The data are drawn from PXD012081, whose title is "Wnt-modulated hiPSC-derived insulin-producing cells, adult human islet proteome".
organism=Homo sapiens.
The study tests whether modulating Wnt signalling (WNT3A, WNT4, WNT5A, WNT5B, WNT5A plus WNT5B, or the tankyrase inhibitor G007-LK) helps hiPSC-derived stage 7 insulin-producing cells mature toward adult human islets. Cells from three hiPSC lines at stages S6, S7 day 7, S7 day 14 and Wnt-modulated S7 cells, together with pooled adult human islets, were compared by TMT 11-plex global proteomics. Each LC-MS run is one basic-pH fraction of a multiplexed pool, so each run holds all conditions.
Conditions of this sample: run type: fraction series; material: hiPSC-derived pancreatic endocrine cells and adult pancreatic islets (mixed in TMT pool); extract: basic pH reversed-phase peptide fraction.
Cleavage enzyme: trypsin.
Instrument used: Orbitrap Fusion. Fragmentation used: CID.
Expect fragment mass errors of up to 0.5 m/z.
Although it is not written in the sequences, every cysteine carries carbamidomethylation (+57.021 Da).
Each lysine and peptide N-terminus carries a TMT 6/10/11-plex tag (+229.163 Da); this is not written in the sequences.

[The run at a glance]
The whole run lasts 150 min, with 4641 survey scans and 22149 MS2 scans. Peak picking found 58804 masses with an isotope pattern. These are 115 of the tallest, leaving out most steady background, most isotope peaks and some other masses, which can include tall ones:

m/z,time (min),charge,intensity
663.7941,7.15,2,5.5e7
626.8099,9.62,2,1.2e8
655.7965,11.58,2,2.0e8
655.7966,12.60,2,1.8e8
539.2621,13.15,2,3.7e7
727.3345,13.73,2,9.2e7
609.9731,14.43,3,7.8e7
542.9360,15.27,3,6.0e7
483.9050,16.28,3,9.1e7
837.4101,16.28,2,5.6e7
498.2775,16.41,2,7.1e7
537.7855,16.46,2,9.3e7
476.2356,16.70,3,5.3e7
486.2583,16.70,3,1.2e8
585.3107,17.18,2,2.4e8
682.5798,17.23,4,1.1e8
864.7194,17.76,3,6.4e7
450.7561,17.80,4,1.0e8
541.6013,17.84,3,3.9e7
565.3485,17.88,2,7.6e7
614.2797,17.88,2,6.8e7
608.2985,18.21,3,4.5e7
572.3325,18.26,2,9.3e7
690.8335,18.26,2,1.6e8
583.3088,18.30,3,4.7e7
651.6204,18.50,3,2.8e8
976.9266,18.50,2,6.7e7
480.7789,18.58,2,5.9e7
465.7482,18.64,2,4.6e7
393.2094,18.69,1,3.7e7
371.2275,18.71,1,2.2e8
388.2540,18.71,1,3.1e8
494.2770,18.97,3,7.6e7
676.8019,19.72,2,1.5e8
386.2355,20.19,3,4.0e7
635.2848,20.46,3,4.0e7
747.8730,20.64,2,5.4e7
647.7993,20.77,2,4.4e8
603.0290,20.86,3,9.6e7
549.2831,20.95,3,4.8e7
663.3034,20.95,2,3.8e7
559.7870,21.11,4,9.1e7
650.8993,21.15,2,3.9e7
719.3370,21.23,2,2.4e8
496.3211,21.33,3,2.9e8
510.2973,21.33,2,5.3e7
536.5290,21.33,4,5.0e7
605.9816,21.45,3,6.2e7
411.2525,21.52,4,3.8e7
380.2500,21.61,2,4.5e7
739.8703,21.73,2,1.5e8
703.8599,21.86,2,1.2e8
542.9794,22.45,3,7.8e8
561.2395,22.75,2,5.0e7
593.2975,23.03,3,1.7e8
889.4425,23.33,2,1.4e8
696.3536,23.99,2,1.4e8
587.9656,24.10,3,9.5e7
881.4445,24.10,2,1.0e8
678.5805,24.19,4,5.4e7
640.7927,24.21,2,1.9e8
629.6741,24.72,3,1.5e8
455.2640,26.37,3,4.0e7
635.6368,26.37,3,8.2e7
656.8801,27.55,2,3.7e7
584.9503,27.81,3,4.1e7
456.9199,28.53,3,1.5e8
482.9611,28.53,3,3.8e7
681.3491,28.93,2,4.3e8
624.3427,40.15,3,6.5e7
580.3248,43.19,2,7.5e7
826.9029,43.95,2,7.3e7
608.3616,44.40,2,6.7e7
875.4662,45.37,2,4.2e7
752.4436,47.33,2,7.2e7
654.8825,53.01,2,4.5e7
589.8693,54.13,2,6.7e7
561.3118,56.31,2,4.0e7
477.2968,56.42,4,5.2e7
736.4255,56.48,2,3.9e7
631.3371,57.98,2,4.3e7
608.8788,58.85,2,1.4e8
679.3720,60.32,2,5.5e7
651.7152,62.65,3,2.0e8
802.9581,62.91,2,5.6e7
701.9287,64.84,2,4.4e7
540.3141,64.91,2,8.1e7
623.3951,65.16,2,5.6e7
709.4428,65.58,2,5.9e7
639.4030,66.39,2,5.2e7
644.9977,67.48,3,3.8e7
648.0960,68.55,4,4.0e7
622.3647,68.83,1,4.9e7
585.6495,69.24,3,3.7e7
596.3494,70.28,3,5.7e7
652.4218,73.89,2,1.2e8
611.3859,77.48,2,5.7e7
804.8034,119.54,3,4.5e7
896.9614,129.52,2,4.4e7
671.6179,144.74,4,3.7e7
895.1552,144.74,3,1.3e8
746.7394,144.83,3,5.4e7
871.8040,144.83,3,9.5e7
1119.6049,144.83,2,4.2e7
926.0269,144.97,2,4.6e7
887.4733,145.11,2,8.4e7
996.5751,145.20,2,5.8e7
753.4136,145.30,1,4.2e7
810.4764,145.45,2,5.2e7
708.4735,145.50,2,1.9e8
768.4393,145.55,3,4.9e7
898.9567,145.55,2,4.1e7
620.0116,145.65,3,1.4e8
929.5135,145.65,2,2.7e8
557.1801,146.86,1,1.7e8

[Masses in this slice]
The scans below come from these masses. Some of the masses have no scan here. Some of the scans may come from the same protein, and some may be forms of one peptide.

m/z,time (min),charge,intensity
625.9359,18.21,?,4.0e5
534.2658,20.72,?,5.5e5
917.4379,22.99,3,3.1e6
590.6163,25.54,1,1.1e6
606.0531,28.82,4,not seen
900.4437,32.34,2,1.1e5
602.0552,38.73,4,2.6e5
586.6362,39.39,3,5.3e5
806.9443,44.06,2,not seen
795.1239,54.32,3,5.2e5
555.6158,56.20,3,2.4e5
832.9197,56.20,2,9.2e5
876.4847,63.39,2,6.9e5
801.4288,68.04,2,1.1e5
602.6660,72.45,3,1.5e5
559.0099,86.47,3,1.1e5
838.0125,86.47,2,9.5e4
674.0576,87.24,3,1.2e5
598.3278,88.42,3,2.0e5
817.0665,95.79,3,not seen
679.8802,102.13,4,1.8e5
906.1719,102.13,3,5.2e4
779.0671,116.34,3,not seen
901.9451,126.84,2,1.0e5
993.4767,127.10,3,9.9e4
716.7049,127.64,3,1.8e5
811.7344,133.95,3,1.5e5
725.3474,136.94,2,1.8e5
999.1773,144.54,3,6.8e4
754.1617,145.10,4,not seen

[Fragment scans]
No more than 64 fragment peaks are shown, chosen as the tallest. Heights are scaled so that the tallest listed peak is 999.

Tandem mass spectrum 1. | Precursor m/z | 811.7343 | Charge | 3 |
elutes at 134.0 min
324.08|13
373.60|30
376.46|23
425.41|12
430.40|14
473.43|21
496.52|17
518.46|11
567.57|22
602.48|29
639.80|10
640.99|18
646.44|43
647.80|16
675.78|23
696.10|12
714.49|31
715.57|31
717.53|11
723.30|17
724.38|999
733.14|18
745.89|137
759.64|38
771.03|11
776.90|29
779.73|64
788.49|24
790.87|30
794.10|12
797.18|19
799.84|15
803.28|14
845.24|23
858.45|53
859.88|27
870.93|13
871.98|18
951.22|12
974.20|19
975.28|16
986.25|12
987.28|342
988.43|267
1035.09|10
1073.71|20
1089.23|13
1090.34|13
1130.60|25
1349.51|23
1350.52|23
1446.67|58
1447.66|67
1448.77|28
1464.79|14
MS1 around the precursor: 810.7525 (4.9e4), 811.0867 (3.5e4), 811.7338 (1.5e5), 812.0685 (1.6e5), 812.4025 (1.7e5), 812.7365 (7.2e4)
Shortlist: {"CQQVLEPPYDEMFAAHLR": "very high"}
Marked peaks: 646.44: b3 | 714.49: y6 | 788.49: y13++ | 858.45: b5 | 987.28: b6 | 988.43: b6 isotope | 1349.51: y11 | 1350.52: y11 isotope | 1446.67: y12

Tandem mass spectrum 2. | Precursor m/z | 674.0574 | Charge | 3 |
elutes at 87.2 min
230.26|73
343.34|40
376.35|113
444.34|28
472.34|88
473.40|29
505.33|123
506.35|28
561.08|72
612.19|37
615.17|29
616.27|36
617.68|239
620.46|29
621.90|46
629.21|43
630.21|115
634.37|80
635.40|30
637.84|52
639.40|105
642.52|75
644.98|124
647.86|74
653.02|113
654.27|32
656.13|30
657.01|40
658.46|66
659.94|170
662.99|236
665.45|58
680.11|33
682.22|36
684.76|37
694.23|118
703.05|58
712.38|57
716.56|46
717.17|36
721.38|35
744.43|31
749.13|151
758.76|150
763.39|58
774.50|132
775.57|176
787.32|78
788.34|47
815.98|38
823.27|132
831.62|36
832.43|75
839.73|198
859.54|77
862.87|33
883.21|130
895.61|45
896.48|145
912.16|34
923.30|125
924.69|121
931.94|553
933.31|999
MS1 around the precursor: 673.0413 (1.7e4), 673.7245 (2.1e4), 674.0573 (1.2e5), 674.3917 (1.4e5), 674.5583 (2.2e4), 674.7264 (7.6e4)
Shortlist: {"LEWELKEEEK": "very high"}
Marked peaks: 343.34: b1 | 376.35: y1 | 444.34: a2 | 472.34: b2 | 473.40: b2 isotope | 505.33: y2 | 506.35: y2 isotope | 617.68: y6++ | 634.37: y3 | 635.40: y3 isotope | 658.46: b3 | 694.23: b7++ | 758.76: b8++ | 763.39: y4 | 823.27: b9++ | 839.73: y9++

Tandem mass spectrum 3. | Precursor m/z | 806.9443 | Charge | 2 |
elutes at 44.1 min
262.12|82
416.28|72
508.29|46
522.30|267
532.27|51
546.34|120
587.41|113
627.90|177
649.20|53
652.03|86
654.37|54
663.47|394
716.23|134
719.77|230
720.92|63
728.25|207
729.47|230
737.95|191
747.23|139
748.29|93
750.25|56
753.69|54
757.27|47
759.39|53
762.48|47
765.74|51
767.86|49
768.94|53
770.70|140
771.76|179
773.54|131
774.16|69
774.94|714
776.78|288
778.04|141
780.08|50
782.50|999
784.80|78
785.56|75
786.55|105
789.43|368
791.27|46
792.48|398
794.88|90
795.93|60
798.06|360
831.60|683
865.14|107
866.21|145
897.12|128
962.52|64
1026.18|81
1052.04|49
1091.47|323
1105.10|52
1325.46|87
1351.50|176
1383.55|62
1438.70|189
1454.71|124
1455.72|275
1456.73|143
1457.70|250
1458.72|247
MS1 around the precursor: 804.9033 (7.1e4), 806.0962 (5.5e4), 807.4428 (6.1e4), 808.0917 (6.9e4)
Shortlist: {"KEDMEYALR": "very high"}
Marked peaks: 262.12: y4++ | 522.30: y4 | 546.34: b5++ | 587.41: b1 | 627.90: b6++ | 663.47: b7++ | 716.23: b2 | 782.50: y6 | 798.06: parent-H2O++ | 831.60: b3 | 962.52: b4 | 1091.47: b5 | 1325.46: b7 | 1438.70: b8

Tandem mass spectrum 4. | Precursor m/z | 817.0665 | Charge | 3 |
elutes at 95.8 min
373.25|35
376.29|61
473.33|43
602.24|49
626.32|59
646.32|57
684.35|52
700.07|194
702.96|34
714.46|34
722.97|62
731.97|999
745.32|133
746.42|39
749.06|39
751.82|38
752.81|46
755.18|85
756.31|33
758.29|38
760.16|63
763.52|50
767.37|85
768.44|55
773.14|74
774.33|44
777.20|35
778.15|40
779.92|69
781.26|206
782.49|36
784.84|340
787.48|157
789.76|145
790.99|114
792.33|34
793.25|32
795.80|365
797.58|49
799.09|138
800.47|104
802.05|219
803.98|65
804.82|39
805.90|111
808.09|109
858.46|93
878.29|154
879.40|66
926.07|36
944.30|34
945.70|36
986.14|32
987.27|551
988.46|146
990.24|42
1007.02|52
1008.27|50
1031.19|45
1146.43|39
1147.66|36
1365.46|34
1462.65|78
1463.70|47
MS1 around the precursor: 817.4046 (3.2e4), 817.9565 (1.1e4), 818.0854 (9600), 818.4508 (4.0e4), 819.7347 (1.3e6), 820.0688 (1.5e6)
Against scan 1, this peptide measures about 16.00 Da heavier. The peaks in common include that scan's b3, b5, b6 and y6. Shifted by that mass: that scan's y11 to 1365.46, y12 to 1462.65.
Shortlist: {"CQQVLEPPYDEM(ox)FAAHLR": "high"}
Marked peaks: 646.32: b3 | 714.46: y6 | 731.97: y12++ | 745.32: b4 | 746.42: b4 isotope | 787.48: y13-H2O++ | 858.46: b5 | 987.27: b6 | 988.46: b6 isotope | 1365.46: y11 | 1462.65: y12 | 1463.70: y12 isotope

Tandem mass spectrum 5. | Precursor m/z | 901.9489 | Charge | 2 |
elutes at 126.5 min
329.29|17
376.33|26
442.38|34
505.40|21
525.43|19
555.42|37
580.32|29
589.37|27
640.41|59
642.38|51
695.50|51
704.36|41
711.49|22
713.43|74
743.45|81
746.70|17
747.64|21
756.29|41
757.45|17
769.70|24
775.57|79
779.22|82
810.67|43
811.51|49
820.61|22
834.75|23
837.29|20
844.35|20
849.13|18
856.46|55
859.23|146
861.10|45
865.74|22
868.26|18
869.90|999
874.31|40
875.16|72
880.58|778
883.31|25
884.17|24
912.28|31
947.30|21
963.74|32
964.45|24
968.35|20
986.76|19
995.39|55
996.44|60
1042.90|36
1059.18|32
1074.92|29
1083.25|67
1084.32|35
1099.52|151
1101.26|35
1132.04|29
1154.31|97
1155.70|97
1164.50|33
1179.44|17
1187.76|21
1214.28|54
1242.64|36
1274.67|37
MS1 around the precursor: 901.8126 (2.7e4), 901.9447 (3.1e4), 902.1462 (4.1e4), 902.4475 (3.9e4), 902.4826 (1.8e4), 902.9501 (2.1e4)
Shortlist: no peptide assigned

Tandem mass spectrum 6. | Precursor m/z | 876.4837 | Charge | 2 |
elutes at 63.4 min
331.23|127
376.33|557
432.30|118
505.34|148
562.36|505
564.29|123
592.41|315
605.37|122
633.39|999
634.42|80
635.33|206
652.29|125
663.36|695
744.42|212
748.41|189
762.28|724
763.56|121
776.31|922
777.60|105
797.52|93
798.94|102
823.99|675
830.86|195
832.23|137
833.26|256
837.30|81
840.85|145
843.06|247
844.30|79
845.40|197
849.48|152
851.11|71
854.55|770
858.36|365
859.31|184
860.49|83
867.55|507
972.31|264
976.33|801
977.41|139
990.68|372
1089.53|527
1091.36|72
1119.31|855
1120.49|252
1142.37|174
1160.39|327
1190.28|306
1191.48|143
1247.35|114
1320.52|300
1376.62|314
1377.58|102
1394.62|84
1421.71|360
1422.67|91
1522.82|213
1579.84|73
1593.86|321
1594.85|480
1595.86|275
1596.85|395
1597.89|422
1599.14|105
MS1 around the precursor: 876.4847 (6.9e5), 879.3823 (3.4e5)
Shortlist: {"TTCALTLEAGEK": "very high"}
Marked peaks: 331.23: b1 | 376.33: y1 | 432.30: b2 | 505.34: y2 | 562.36: y3 | 564.29: a3 | 592.41: b3 | 633.39: y4 | 634.42: y4 isotope | 635.33: a4 | 663.36: b4 | 744.42: y5-H2O | 748.41: a5 | 762.28: y5 | 776.31: b5 | 867.55: parent-H2O++ | 972.31: b7-H2O | 976.33: y7 | 977.41: y7 isotope | 990.68: b7 | 1089.53: y8 | 1091.36: a8 | 1119.31: b8 | 1120.49: b8 isotope | 1160.39: y9 | 1247.35: b10 | 1320.52: y10 | 1376.62: b11 | 1377.58: b11 isotope | 1421.71: y11 | 1422.67: y11 isotope

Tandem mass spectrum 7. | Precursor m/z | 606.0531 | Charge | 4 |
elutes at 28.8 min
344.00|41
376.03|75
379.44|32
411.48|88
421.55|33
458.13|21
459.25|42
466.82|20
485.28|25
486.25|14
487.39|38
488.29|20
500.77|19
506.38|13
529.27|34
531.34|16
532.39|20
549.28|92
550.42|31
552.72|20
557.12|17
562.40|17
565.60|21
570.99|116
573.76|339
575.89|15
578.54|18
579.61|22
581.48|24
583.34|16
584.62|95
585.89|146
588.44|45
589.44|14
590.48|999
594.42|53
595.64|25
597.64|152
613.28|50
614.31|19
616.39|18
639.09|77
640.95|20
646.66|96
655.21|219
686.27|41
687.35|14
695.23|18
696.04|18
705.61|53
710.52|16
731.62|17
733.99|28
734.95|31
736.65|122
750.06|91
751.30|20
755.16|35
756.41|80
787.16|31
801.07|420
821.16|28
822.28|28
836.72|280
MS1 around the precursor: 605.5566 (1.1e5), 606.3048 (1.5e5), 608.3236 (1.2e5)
Shortlist: {"ASVEKGDYYEAHQM(ox)YR": "very high"}
Marked peaks: 411.48: y6++ | 485.28: y3 | 573.76: b7++ | 613.28: y4 | 614.31: y4 isotope | 646.66: b13+++ or b8-NH3++ | 655.21: b8++ | 736.65: b9++ | 750.06: b15+++ or y5 | 801.07: b10++ | 836.72: b11++

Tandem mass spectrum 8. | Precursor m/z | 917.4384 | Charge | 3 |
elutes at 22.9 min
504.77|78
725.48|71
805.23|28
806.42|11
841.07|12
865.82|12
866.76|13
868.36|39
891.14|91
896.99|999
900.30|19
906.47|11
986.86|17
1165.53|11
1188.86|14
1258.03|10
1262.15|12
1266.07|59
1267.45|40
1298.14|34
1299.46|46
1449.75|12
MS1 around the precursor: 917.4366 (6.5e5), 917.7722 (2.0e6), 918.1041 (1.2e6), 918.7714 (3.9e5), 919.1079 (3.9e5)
Shortlist: {"ENCM(ox)YQACPTQDCNKK": "low"}
Marked peaks: 504.77: y4++ | 805.23: y9++

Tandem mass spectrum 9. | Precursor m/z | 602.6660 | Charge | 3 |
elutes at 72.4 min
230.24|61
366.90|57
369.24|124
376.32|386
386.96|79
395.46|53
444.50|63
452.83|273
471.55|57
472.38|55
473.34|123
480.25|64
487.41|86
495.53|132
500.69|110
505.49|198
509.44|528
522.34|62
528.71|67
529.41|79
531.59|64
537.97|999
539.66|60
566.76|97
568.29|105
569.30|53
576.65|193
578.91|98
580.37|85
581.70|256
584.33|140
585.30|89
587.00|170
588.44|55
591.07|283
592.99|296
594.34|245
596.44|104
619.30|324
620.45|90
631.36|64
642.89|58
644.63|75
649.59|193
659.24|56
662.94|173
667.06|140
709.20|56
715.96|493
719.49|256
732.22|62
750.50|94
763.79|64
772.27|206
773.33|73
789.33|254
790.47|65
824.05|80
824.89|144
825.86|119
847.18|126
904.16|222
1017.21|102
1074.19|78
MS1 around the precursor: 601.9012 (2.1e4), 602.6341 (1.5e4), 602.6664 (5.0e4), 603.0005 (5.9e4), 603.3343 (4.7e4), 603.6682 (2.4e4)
Shortlist: {"CSELQGIGLNEK": "very high"}
Marked peaks: 366.90: y4++ | 376.32: y1 | 452.83: b6++ | 480.25: y7++ | 505.49: y2 | 509.44: b7++ | 528.71: b8-H2O++ | 537.97: b8++ | 594.34: b9++ | 619.30: y3 | 620.45: y3 isotope | 715.96: b11++ | 719.49: b4 | 732.22: y4 | 789.33: y5 | 790.47: y5 isotope | 847.18: b5

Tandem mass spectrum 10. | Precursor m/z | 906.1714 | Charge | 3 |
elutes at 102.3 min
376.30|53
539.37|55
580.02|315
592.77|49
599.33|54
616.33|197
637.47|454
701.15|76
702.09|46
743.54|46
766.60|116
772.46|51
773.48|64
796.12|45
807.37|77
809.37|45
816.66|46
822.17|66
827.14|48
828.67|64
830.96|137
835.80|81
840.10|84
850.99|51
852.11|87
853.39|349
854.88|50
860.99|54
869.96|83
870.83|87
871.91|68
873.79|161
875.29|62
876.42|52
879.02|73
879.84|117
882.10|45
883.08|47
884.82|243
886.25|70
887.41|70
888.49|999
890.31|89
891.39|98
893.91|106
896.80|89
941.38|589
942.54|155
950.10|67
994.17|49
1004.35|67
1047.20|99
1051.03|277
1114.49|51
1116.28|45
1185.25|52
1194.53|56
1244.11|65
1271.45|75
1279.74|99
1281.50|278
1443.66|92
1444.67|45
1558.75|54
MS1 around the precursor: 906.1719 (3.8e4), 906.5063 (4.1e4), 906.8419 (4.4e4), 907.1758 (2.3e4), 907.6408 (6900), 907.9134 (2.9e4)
Shortlist: {"VKKDDEEEDPLDQLISR": "very high"}
Marked peaks: 580.02: b4++ | 599.33: y5-NH3 | 616.33: y5 | 637.47: b5++ | 766.60: b7++ | 830.96: b8++ | 879.84: b9-H2O++ or b9-NH3++ | 888.49: b9++ | 941.38: y8 | 942.54: y8 isotope | 1051.03: b12++ | 1194.53: y16++ | 1443.66: y12 | 1444.67: y12 isotope | 1558.75: y13

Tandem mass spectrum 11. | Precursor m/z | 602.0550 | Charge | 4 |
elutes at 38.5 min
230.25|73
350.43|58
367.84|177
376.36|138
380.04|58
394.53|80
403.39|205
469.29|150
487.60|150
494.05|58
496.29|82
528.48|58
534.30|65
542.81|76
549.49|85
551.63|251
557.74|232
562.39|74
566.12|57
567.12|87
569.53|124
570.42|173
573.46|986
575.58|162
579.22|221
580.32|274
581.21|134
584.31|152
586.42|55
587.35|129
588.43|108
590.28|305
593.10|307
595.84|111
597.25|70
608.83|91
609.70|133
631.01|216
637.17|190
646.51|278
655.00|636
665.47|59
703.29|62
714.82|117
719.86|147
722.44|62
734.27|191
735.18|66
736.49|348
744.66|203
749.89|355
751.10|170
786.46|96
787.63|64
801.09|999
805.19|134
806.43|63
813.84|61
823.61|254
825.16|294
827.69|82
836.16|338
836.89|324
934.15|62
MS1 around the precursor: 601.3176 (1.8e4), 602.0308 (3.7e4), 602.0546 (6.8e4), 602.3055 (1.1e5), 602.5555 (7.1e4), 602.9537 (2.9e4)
Relative to scan 7, this peptide measures about 15.99 Da lighter. Recurring here: scan 7's b7++, b8++, b9++ and b10++. Moved by the same mass, divided by the ion's charge: scan 7's y3 to 469.29, y4 to 597.25, y6++ to 403.39.
Shortlist: {"ASVEKGDYYEAHQMYR": "very high"}
Marked peaks: 367.84: y5++ | 403.39: y6++ | 469.29: y3 | 549.49: y8++ | 573.46: b7++ | 579.22: y4-H2O | 580.32: y4-NH3 | 581.21: y4-NH3 isotope | 597.25: y4 | 631.01: y9++ | 655.00: b8++ | 734.27: y5 | 735.18: y5 isotope | 736.49: b9++ | 744.66: b15+++ | 801.09: b10++ | 805.19: y6 | 836.16: b11++

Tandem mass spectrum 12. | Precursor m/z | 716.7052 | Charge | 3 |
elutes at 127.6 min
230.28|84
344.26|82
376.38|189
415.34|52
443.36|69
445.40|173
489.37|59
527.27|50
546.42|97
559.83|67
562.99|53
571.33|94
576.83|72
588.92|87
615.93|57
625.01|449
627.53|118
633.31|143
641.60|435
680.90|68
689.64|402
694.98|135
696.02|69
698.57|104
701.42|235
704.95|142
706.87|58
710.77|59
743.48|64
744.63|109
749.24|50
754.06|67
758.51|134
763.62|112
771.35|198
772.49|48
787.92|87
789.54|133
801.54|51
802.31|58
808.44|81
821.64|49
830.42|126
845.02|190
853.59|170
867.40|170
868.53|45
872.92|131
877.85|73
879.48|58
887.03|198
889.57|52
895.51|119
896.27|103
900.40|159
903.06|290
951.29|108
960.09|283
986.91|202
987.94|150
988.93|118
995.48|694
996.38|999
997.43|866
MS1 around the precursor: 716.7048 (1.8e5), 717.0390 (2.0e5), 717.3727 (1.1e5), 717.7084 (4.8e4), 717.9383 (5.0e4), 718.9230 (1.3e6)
Shortlist: {"NVQAEEMVEFSSGLK and a sodium ion in place of a proton (+21.982 Da), position not fixed by the fragments": "high"}
Marked peaks: 344.26: b1 | 443.36: b2 | 489.37: y2 | 546.42: y3 | 571.33: b3 | 615.93: y9-H2O++ | 625.01: y9++ | 633.31: y4 | 641.60: b9++ | 689.64: y10++ | 754.06: y11++ | 758.51: b11++ | 771.35: b5 | 772.49: b5 isotope | 789.54: y12++ | 830.42: b13++ | 853.59: y13++ | 867.40: y6 | 868.53: y6 isotope | 877.85: b14-H2O++ | 887.03: b14++ | 900.40: b6 | 903.06: y14++

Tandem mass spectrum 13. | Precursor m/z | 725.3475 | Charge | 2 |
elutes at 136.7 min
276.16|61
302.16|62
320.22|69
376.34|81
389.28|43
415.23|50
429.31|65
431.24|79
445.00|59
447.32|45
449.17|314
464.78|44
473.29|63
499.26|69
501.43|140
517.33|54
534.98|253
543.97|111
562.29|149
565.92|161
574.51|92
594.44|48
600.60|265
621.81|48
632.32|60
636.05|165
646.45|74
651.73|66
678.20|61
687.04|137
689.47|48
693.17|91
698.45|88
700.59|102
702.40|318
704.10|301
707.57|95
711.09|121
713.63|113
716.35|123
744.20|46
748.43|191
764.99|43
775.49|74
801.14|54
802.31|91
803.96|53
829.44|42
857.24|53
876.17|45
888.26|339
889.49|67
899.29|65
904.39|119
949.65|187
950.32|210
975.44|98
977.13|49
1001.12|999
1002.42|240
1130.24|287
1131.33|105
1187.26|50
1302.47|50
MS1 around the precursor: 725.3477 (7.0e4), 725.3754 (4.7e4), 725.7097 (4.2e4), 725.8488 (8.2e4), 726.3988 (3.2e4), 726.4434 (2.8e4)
Shortlist: {"GWTQWIEGDE": "very high"}
Marked peaks: 302.16: y3-H2O | 320.22: y3 | 431.24: y4-H2O | 449.17: y4 | 473.29: b2 | 562.29: y5 | 574.51: b3 | 702.40: b4 | 716.35: parent-H2O++ | 748.43: y6 | 888.26: b5 | 1302.47: b9

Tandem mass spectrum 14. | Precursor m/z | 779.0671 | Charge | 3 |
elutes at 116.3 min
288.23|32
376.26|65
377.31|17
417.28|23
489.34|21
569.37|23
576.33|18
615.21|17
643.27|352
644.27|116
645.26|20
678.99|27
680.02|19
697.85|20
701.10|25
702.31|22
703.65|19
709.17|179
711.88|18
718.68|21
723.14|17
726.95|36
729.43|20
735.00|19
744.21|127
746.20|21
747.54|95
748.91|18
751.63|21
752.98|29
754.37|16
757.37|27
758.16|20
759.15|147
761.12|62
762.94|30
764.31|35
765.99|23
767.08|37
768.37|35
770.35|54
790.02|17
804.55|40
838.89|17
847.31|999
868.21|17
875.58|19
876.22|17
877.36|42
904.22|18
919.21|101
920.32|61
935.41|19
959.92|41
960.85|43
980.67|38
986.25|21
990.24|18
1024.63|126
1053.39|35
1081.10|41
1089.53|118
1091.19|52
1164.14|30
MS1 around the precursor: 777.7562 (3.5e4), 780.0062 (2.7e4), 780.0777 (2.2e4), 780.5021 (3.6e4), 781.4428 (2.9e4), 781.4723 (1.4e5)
Shortlist: {"WVCEDMGLKDPEELR": "very high"}
Marked peaks: 288.23: y2 | 417.28: y3 | 643.27: y5 | 644.27: y5 isotope | 709.17: y10++ | 847.31: b10++ | 919.21: b5 | 920.32: b5 isotope | 959.92: b12++ | 1024.63: b13++ | 1081.10: b14++ | 1089.53: b7-H2O

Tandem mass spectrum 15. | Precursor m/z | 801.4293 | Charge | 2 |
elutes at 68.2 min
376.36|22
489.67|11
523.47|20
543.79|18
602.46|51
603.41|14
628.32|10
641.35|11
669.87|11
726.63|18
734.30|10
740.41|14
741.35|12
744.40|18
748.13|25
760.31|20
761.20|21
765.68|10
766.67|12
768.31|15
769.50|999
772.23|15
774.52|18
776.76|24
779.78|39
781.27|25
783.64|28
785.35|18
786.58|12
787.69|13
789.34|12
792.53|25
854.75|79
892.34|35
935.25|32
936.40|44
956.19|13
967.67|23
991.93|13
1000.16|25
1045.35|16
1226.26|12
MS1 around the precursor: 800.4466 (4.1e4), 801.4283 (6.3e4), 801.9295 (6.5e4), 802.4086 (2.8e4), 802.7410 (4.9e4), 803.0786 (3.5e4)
Shortlist: {"M(ox)EEYSDLLK": "high"}
Marked peaks: 376.36: y1 | 602.46: y3 | 603.41: y3 isotope | 792.53: parent-H2O++ | 967.67: y6

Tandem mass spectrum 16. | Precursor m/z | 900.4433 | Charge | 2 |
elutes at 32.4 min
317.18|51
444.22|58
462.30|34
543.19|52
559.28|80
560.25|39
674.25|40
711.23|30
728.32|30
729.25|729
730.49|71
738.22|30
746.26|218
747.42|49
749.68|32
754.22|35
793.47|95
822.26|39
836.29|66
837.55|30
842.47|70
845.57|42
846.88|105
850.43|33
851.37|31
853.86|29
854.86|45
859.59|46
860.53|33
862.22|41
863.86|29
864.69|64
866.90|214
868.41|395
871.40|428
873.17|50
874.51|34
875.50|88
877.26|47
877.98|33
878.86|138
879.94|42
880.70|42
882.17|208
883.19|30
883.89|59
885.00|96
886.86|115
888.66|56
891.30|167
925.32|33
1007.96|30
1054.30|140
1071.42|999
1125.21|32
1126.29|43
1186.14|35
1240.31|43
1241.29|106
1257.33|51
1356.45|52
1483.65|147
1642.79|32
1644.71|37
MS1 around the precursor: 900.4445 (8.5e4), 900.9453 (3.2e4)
Shortlist: {"SPEADPVEPACGVSR": "high"}
Marked peaks: 317.18: b1 | 543.19: b3 | 711.23: b5-H2O | 728.32: y7-H2O | 729.25: b5 | 746.26: y7 | 747.42: y7 isotope | 875.50: y8 | 891.30: parent-H2O++ | 925.32: b7 | 1054.30: b8 | 1071.42: y10 | 1483.65: y14

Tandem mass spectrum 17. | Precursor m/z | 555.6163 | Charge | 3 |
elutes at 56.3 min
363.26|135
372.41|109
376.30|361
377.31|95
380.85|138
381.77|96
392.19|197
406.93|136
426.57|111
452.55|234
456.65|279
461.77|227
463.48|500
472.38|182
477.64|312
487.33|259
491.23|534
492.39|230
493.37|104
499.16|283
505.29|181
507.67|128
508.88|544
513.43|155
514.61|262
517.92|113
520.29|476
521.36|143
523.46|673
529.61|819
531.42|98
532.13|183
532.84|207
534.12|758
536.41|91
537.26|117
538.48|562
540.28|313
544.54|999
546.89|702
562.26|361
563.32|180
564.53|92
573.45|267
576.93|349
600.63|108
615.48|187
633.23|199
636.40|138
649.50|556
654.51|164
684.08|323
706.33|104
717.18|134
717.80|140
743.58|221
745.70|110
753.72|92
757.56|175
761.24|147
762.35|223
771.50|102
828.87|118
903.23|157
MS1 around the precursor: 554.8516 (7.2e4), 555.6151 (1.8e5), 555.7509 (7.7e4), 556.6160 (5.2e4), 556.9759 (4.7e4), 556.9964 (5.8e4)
Shortlist: {"ALVTECLEQCGR": "high"}
Marked peaks: 392.19: y3 | 461.77: y7++ | 508.88: b7++ | 513.43: b3 | 520.29: y4 | 521.36: y4 isotope | 573.45: b8++ | 576.93: y9++ | 649.50: y5 | 743.58: b5 | 762.35: y6

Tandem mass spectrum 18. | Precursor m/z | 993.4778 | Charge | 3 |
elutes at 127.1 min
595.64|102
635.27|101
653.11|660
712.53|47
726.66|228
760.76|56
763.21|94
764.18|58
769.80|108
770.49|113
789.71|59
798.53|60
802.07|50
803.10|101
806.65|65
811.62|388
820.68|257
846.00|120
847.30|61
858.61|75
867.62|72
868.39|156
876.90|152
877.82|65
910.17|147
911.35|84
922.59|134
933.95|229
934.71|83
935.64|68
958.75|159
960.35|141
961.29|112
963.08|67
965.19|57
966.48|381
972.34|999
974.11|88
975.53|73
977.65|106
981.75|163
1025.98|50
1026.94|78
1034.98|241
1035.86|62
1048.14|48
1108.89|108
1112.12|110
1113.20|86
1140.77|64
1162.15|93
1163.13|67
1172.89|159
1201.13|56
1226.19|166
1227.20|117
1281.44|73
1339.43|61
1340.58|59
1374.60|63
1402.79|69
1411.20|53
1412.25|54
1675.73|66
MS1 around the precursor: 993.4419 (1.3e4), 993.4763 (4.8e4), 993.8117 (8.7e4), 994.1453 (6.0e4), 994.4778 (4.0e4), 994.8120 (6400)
Shortlist: {"KLWSSEDFSTLNSDM(ox)GAGCWGR": "very high"}
Marked peaks: 595.64: b6++ | 635.27: y5 | 653.11: b7++ | 726.66: b8++ | 763.21: y7 | 769.80: b9++ | 820.68: b10++ | 868.39: b3-H2O or b11-NH3++ | 876.90: b11++ | 910.17: y8 | 911.35: y8 isotope | 933.95: b12++ | 960.35: y17++ | 977.65: b13++ | 1025.98: b14-H2O++ | 1034.98: b14++ | 1108.89: b15++ | 1112.12: y10 | 1113.20: y10 isotope | 1172.89: b17++ | 1201.13: b18++ | 1226.19: y11 | 1227.20: y11 isotope | 1339.43: y12 | 1340.58: y12 isotope | 1402.79: b21++

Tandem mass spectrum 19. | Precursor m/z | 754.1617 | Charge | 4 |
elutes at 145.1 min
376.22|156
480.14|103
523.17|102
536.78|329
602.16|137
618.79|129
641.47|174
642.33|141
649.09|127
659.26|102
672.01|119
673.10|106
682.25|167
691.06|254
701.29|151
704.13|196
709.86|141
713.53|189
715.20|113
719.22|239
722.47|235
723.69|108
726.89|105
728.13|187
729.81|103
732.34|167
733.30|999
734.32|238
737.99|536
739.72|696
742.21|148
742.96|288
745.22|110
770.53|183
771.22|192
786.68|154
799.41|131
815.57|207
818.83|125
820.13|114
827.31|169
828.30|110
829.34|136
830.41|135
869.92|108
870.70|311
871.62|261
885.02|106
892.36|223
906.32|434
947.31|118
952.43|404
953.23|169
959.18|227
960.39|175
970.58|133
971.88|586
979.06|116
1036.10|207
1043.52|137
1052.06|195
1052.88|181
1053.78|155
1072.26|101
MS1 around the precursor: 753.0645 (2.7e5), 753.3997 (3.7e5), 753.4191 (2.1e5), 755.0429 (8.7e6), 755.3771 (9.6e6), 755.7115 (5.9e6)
Shortlist: unassigned

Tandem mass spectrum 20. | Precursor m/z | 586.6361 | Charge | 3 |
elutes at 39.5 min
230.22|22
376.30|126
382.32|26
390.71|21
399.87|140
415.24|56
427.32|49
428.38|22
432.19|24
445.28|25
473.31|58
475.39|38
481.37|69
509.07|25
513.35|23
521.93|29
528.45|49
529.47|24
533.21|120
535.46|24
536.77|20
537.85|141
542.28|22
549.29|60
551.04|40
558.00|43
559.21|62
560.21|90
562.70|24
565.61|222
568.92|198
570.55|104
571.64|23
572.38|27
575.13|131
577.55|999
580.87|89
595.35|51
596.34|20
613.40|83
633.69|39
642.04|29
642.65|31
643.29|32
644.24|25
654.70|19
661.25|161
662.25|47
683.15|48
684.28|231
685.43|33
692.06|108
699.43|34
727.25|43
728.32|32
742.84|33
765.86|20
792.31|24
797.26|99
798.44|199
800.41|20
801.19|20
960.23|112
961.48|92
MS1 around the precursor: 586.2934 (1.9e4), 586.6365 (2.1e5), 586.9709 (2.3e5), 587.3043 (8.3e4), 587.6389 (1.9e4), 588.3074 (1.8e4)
Shortlist: {"GQPGDIYHQTWAR": "very high"}
Marked peaks: 399.87: y6++ | 415.24: b2 | 432.19: y3 | 533.21: y4 | 537.85: y8++ | 549.29: b8++ | 580.87: parent-H2O+++ | 595.35: y9++ | 613.40: b9++ | 643.29: y5-H2O | 661.25: y5 | 662.25: y5 isotope | 684.28: b5 | 685.43: b5 isotope | 792.31: b12++ | 797.26: b6 | 798.44: y6 | 960.23: b7

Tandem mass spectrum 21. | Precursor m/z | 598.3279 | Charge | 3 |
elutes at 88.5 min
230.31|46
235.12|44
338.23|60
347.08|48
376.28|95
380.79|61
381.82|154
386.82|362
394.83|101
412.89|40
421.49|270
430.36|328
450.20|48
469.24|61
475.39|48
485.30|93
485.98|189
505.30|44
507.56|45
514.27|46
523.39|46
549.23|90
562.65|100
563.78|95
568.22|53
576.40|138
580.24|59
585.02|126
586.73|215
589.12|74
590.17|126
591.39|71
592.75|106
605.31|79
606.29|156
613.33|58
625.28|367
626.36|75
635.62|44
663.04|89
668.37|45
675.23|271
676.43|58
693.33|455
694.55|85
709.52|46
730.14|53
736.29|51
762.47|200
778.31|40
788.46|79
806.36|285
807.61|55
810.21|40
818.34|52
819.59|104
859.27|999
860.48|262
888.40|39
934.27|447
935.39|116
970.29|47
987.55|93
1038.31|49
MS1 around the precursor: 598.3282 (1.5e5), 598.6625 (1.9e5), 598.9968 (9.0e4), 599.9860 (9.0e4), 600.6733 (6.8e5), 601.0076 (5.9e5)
Shortlist: {"GYVGSIQPHGVFFR": "very high"}
Marked peaks: 235.12: y3++ | 381.82: y6++ | 430.36: y7++ | 450.20: b2 | 469.24: y3 | 549.23: b3 | 568.22: y4 | 585.02: b9++ | 606.29: b4 | 613.33: b10++ | 625.28: y5 | 626.36: y5 isotope | 663.04: b11++ | 675.23: b5-H2O | 676.43: b5-H2O isotope | 693.33: b5 | 736.29: b12++ | 762.47: y6 | 788.46: b6-H2O | 806.36: b6 | 859.27: y7 | 987.55: y8

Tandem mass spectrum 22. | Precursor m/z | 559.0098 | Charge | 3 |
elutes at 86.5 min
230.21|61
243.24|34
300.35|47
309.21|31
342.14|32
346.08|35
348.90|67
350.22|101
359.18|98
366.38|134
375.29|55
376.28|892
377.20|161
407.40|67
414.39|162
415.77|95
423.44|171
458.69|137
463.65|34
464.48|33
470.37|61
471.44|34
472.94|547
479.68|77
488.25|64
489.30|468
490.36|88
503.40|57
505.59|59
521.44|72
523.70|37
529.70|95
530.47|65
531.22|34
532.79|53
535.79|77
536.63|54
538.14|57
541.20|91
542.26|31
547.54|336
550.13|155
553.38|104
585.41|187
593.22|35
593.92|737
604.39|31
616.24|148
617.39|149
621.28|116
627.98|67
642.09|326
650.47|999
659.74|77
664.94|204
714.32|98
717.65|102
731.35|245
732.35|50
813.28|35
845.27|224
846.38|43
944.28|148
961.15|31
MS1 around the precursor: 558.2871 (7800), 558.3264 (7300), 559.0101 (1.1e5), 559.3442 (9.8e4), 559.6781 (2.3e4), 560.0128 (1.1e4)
Shortlist: {"SSVLTQVNQLK": "very high"}
Marked peaks: 350.22: b5-H2O++ | 359.18: b5++ or y1-NH3 | 366.38: y4++ | 376.28: y1 | 377.20: y1 isotope | 414.39: b6-H2O++ | 415.77: y5++ | 423.44: b6++ | 472.94: b7++ | 479.68: y6++ | 489.30: y2 | 490.36: y2 isotope | 503.40: b3 | 529.70: b8++ | 593.92: b9++ | 616.24: b4 | 617.39: y3 | 650.47: b10++ | 714.32: y4-NH3 | 731.35: y4 | 732.35: y4 isotope | 845.27: b6 | 846.38: b6 isotope

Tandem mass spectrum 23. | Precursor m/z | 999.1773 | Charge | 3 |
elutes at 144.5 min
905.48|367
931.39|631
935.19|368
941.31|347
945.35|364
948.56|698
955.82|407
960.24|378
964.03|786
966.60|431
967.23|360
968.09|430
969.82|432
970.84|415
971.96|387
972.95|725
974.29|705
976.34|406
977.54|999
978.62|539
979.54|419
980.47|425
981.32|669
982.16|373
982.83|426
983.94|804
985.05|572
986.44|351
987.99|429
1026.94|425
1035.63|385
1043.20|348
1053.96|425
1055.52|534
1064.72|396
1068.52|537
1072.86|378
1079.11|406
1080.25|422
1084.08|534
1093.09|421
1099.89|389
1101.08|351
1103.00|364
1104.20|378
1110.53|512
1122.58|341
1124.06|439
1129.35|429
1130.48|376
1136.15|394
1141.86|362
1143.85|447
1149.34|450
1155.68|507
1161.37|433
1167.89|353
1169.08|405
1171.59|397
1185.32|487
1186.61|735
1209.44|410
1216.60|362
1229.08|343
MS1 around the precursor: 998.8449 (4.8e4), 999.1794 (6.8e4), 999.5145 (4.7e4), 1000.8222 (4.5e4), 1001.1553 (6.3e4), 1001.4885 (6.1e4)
Shortlist: no peptide assigned

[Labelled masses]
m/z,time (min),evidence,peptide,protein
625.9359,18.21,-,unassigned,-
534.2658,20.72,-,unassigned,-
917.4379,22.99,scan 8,ENCM(ox)YQACPTQDCNKK (uncertain),"RPA1, if the peptide is right"
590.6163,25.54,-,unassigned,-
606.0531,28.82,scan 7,ASVEKGDYYEAHQM(ox)YR,GET4
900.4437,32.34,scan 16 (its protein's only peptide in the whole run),SPEADPVEPACGVSR,FAM110B (rests on one peptide)
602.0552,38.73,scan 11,ASVEKGDYYEAHQMYR,GET4
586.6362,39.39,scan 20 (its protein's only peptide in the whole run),GQPGDIYHQTWAR,GBA1 (rests on one peptide)
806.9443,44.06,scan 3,KEDMEYALR,SRSF9
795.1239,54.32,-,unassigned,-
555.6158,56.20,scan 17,ALVTECLEQCGR,SYNE2
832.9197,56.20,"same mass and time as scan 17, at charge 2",ALVTECLEQCGR,SYNE2
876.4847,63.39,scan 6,TTCALTLEAGEK,SYNE2
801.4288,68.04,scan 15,M(ox)EEYSDLLK,SYNE2
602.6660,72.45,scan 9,CSELQGIGLNEK,SYNE2
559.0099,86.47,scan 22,SSVLTQVNQLK,SYNE2
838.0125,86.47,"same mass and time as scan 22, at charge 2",SSVLTQVNQLK,SYNE2
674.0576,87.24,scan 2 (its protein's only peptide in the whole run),LEWELKEEEK,SYF2 (rests on one peptide)
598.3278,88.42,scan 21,GYVGSIQPHGVFFR,PDCD11
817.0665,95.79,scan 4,CQQVLEPPYDEM(ox)FAAHLR,PCID2
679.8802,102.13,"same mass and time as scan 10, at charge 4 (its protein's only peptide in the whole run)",VKKDDEEEDPLDQLISR,COA4 (rests on one peptide)
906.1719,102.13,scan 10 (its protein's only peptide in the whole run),VKKDDEEEDPLDQLISR,COA4 (rests on one peptide)
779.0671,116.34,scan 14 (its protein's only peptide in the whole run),WVCEDMGLKDPEELR,TMEM132A (rests on one peptide)
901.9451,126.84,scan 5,unassigned,-
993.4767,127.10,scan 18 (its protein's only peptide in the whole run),KLWSSEDFSTLNSDM(ox)GAGCWGR,GALC (rests on one peptide)
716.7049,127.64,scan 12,"NVQAEEMVEFSSGLK, carrying a sodium ion in place of a proton (+21.982 Da) at an undetermined site",ATP5F1A
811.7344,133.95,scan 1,CQQVLEPPYDEMFAAHLR,PCID2
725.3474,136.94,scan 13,GWTQWIEGDE,RBP1
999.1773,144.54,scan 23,unassigned,-
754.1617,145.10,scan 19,unassigned,-

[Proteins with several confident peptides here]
- Scans 6, 9, 15, 17 and 22: 5 peptides of Nesprin-2 (SYNE2, Q8WXH0). These scans cover residues 1521-1532, 3787-3795, 5259-5269, 5586-5597 and 5756-5767 of its 6885 residues.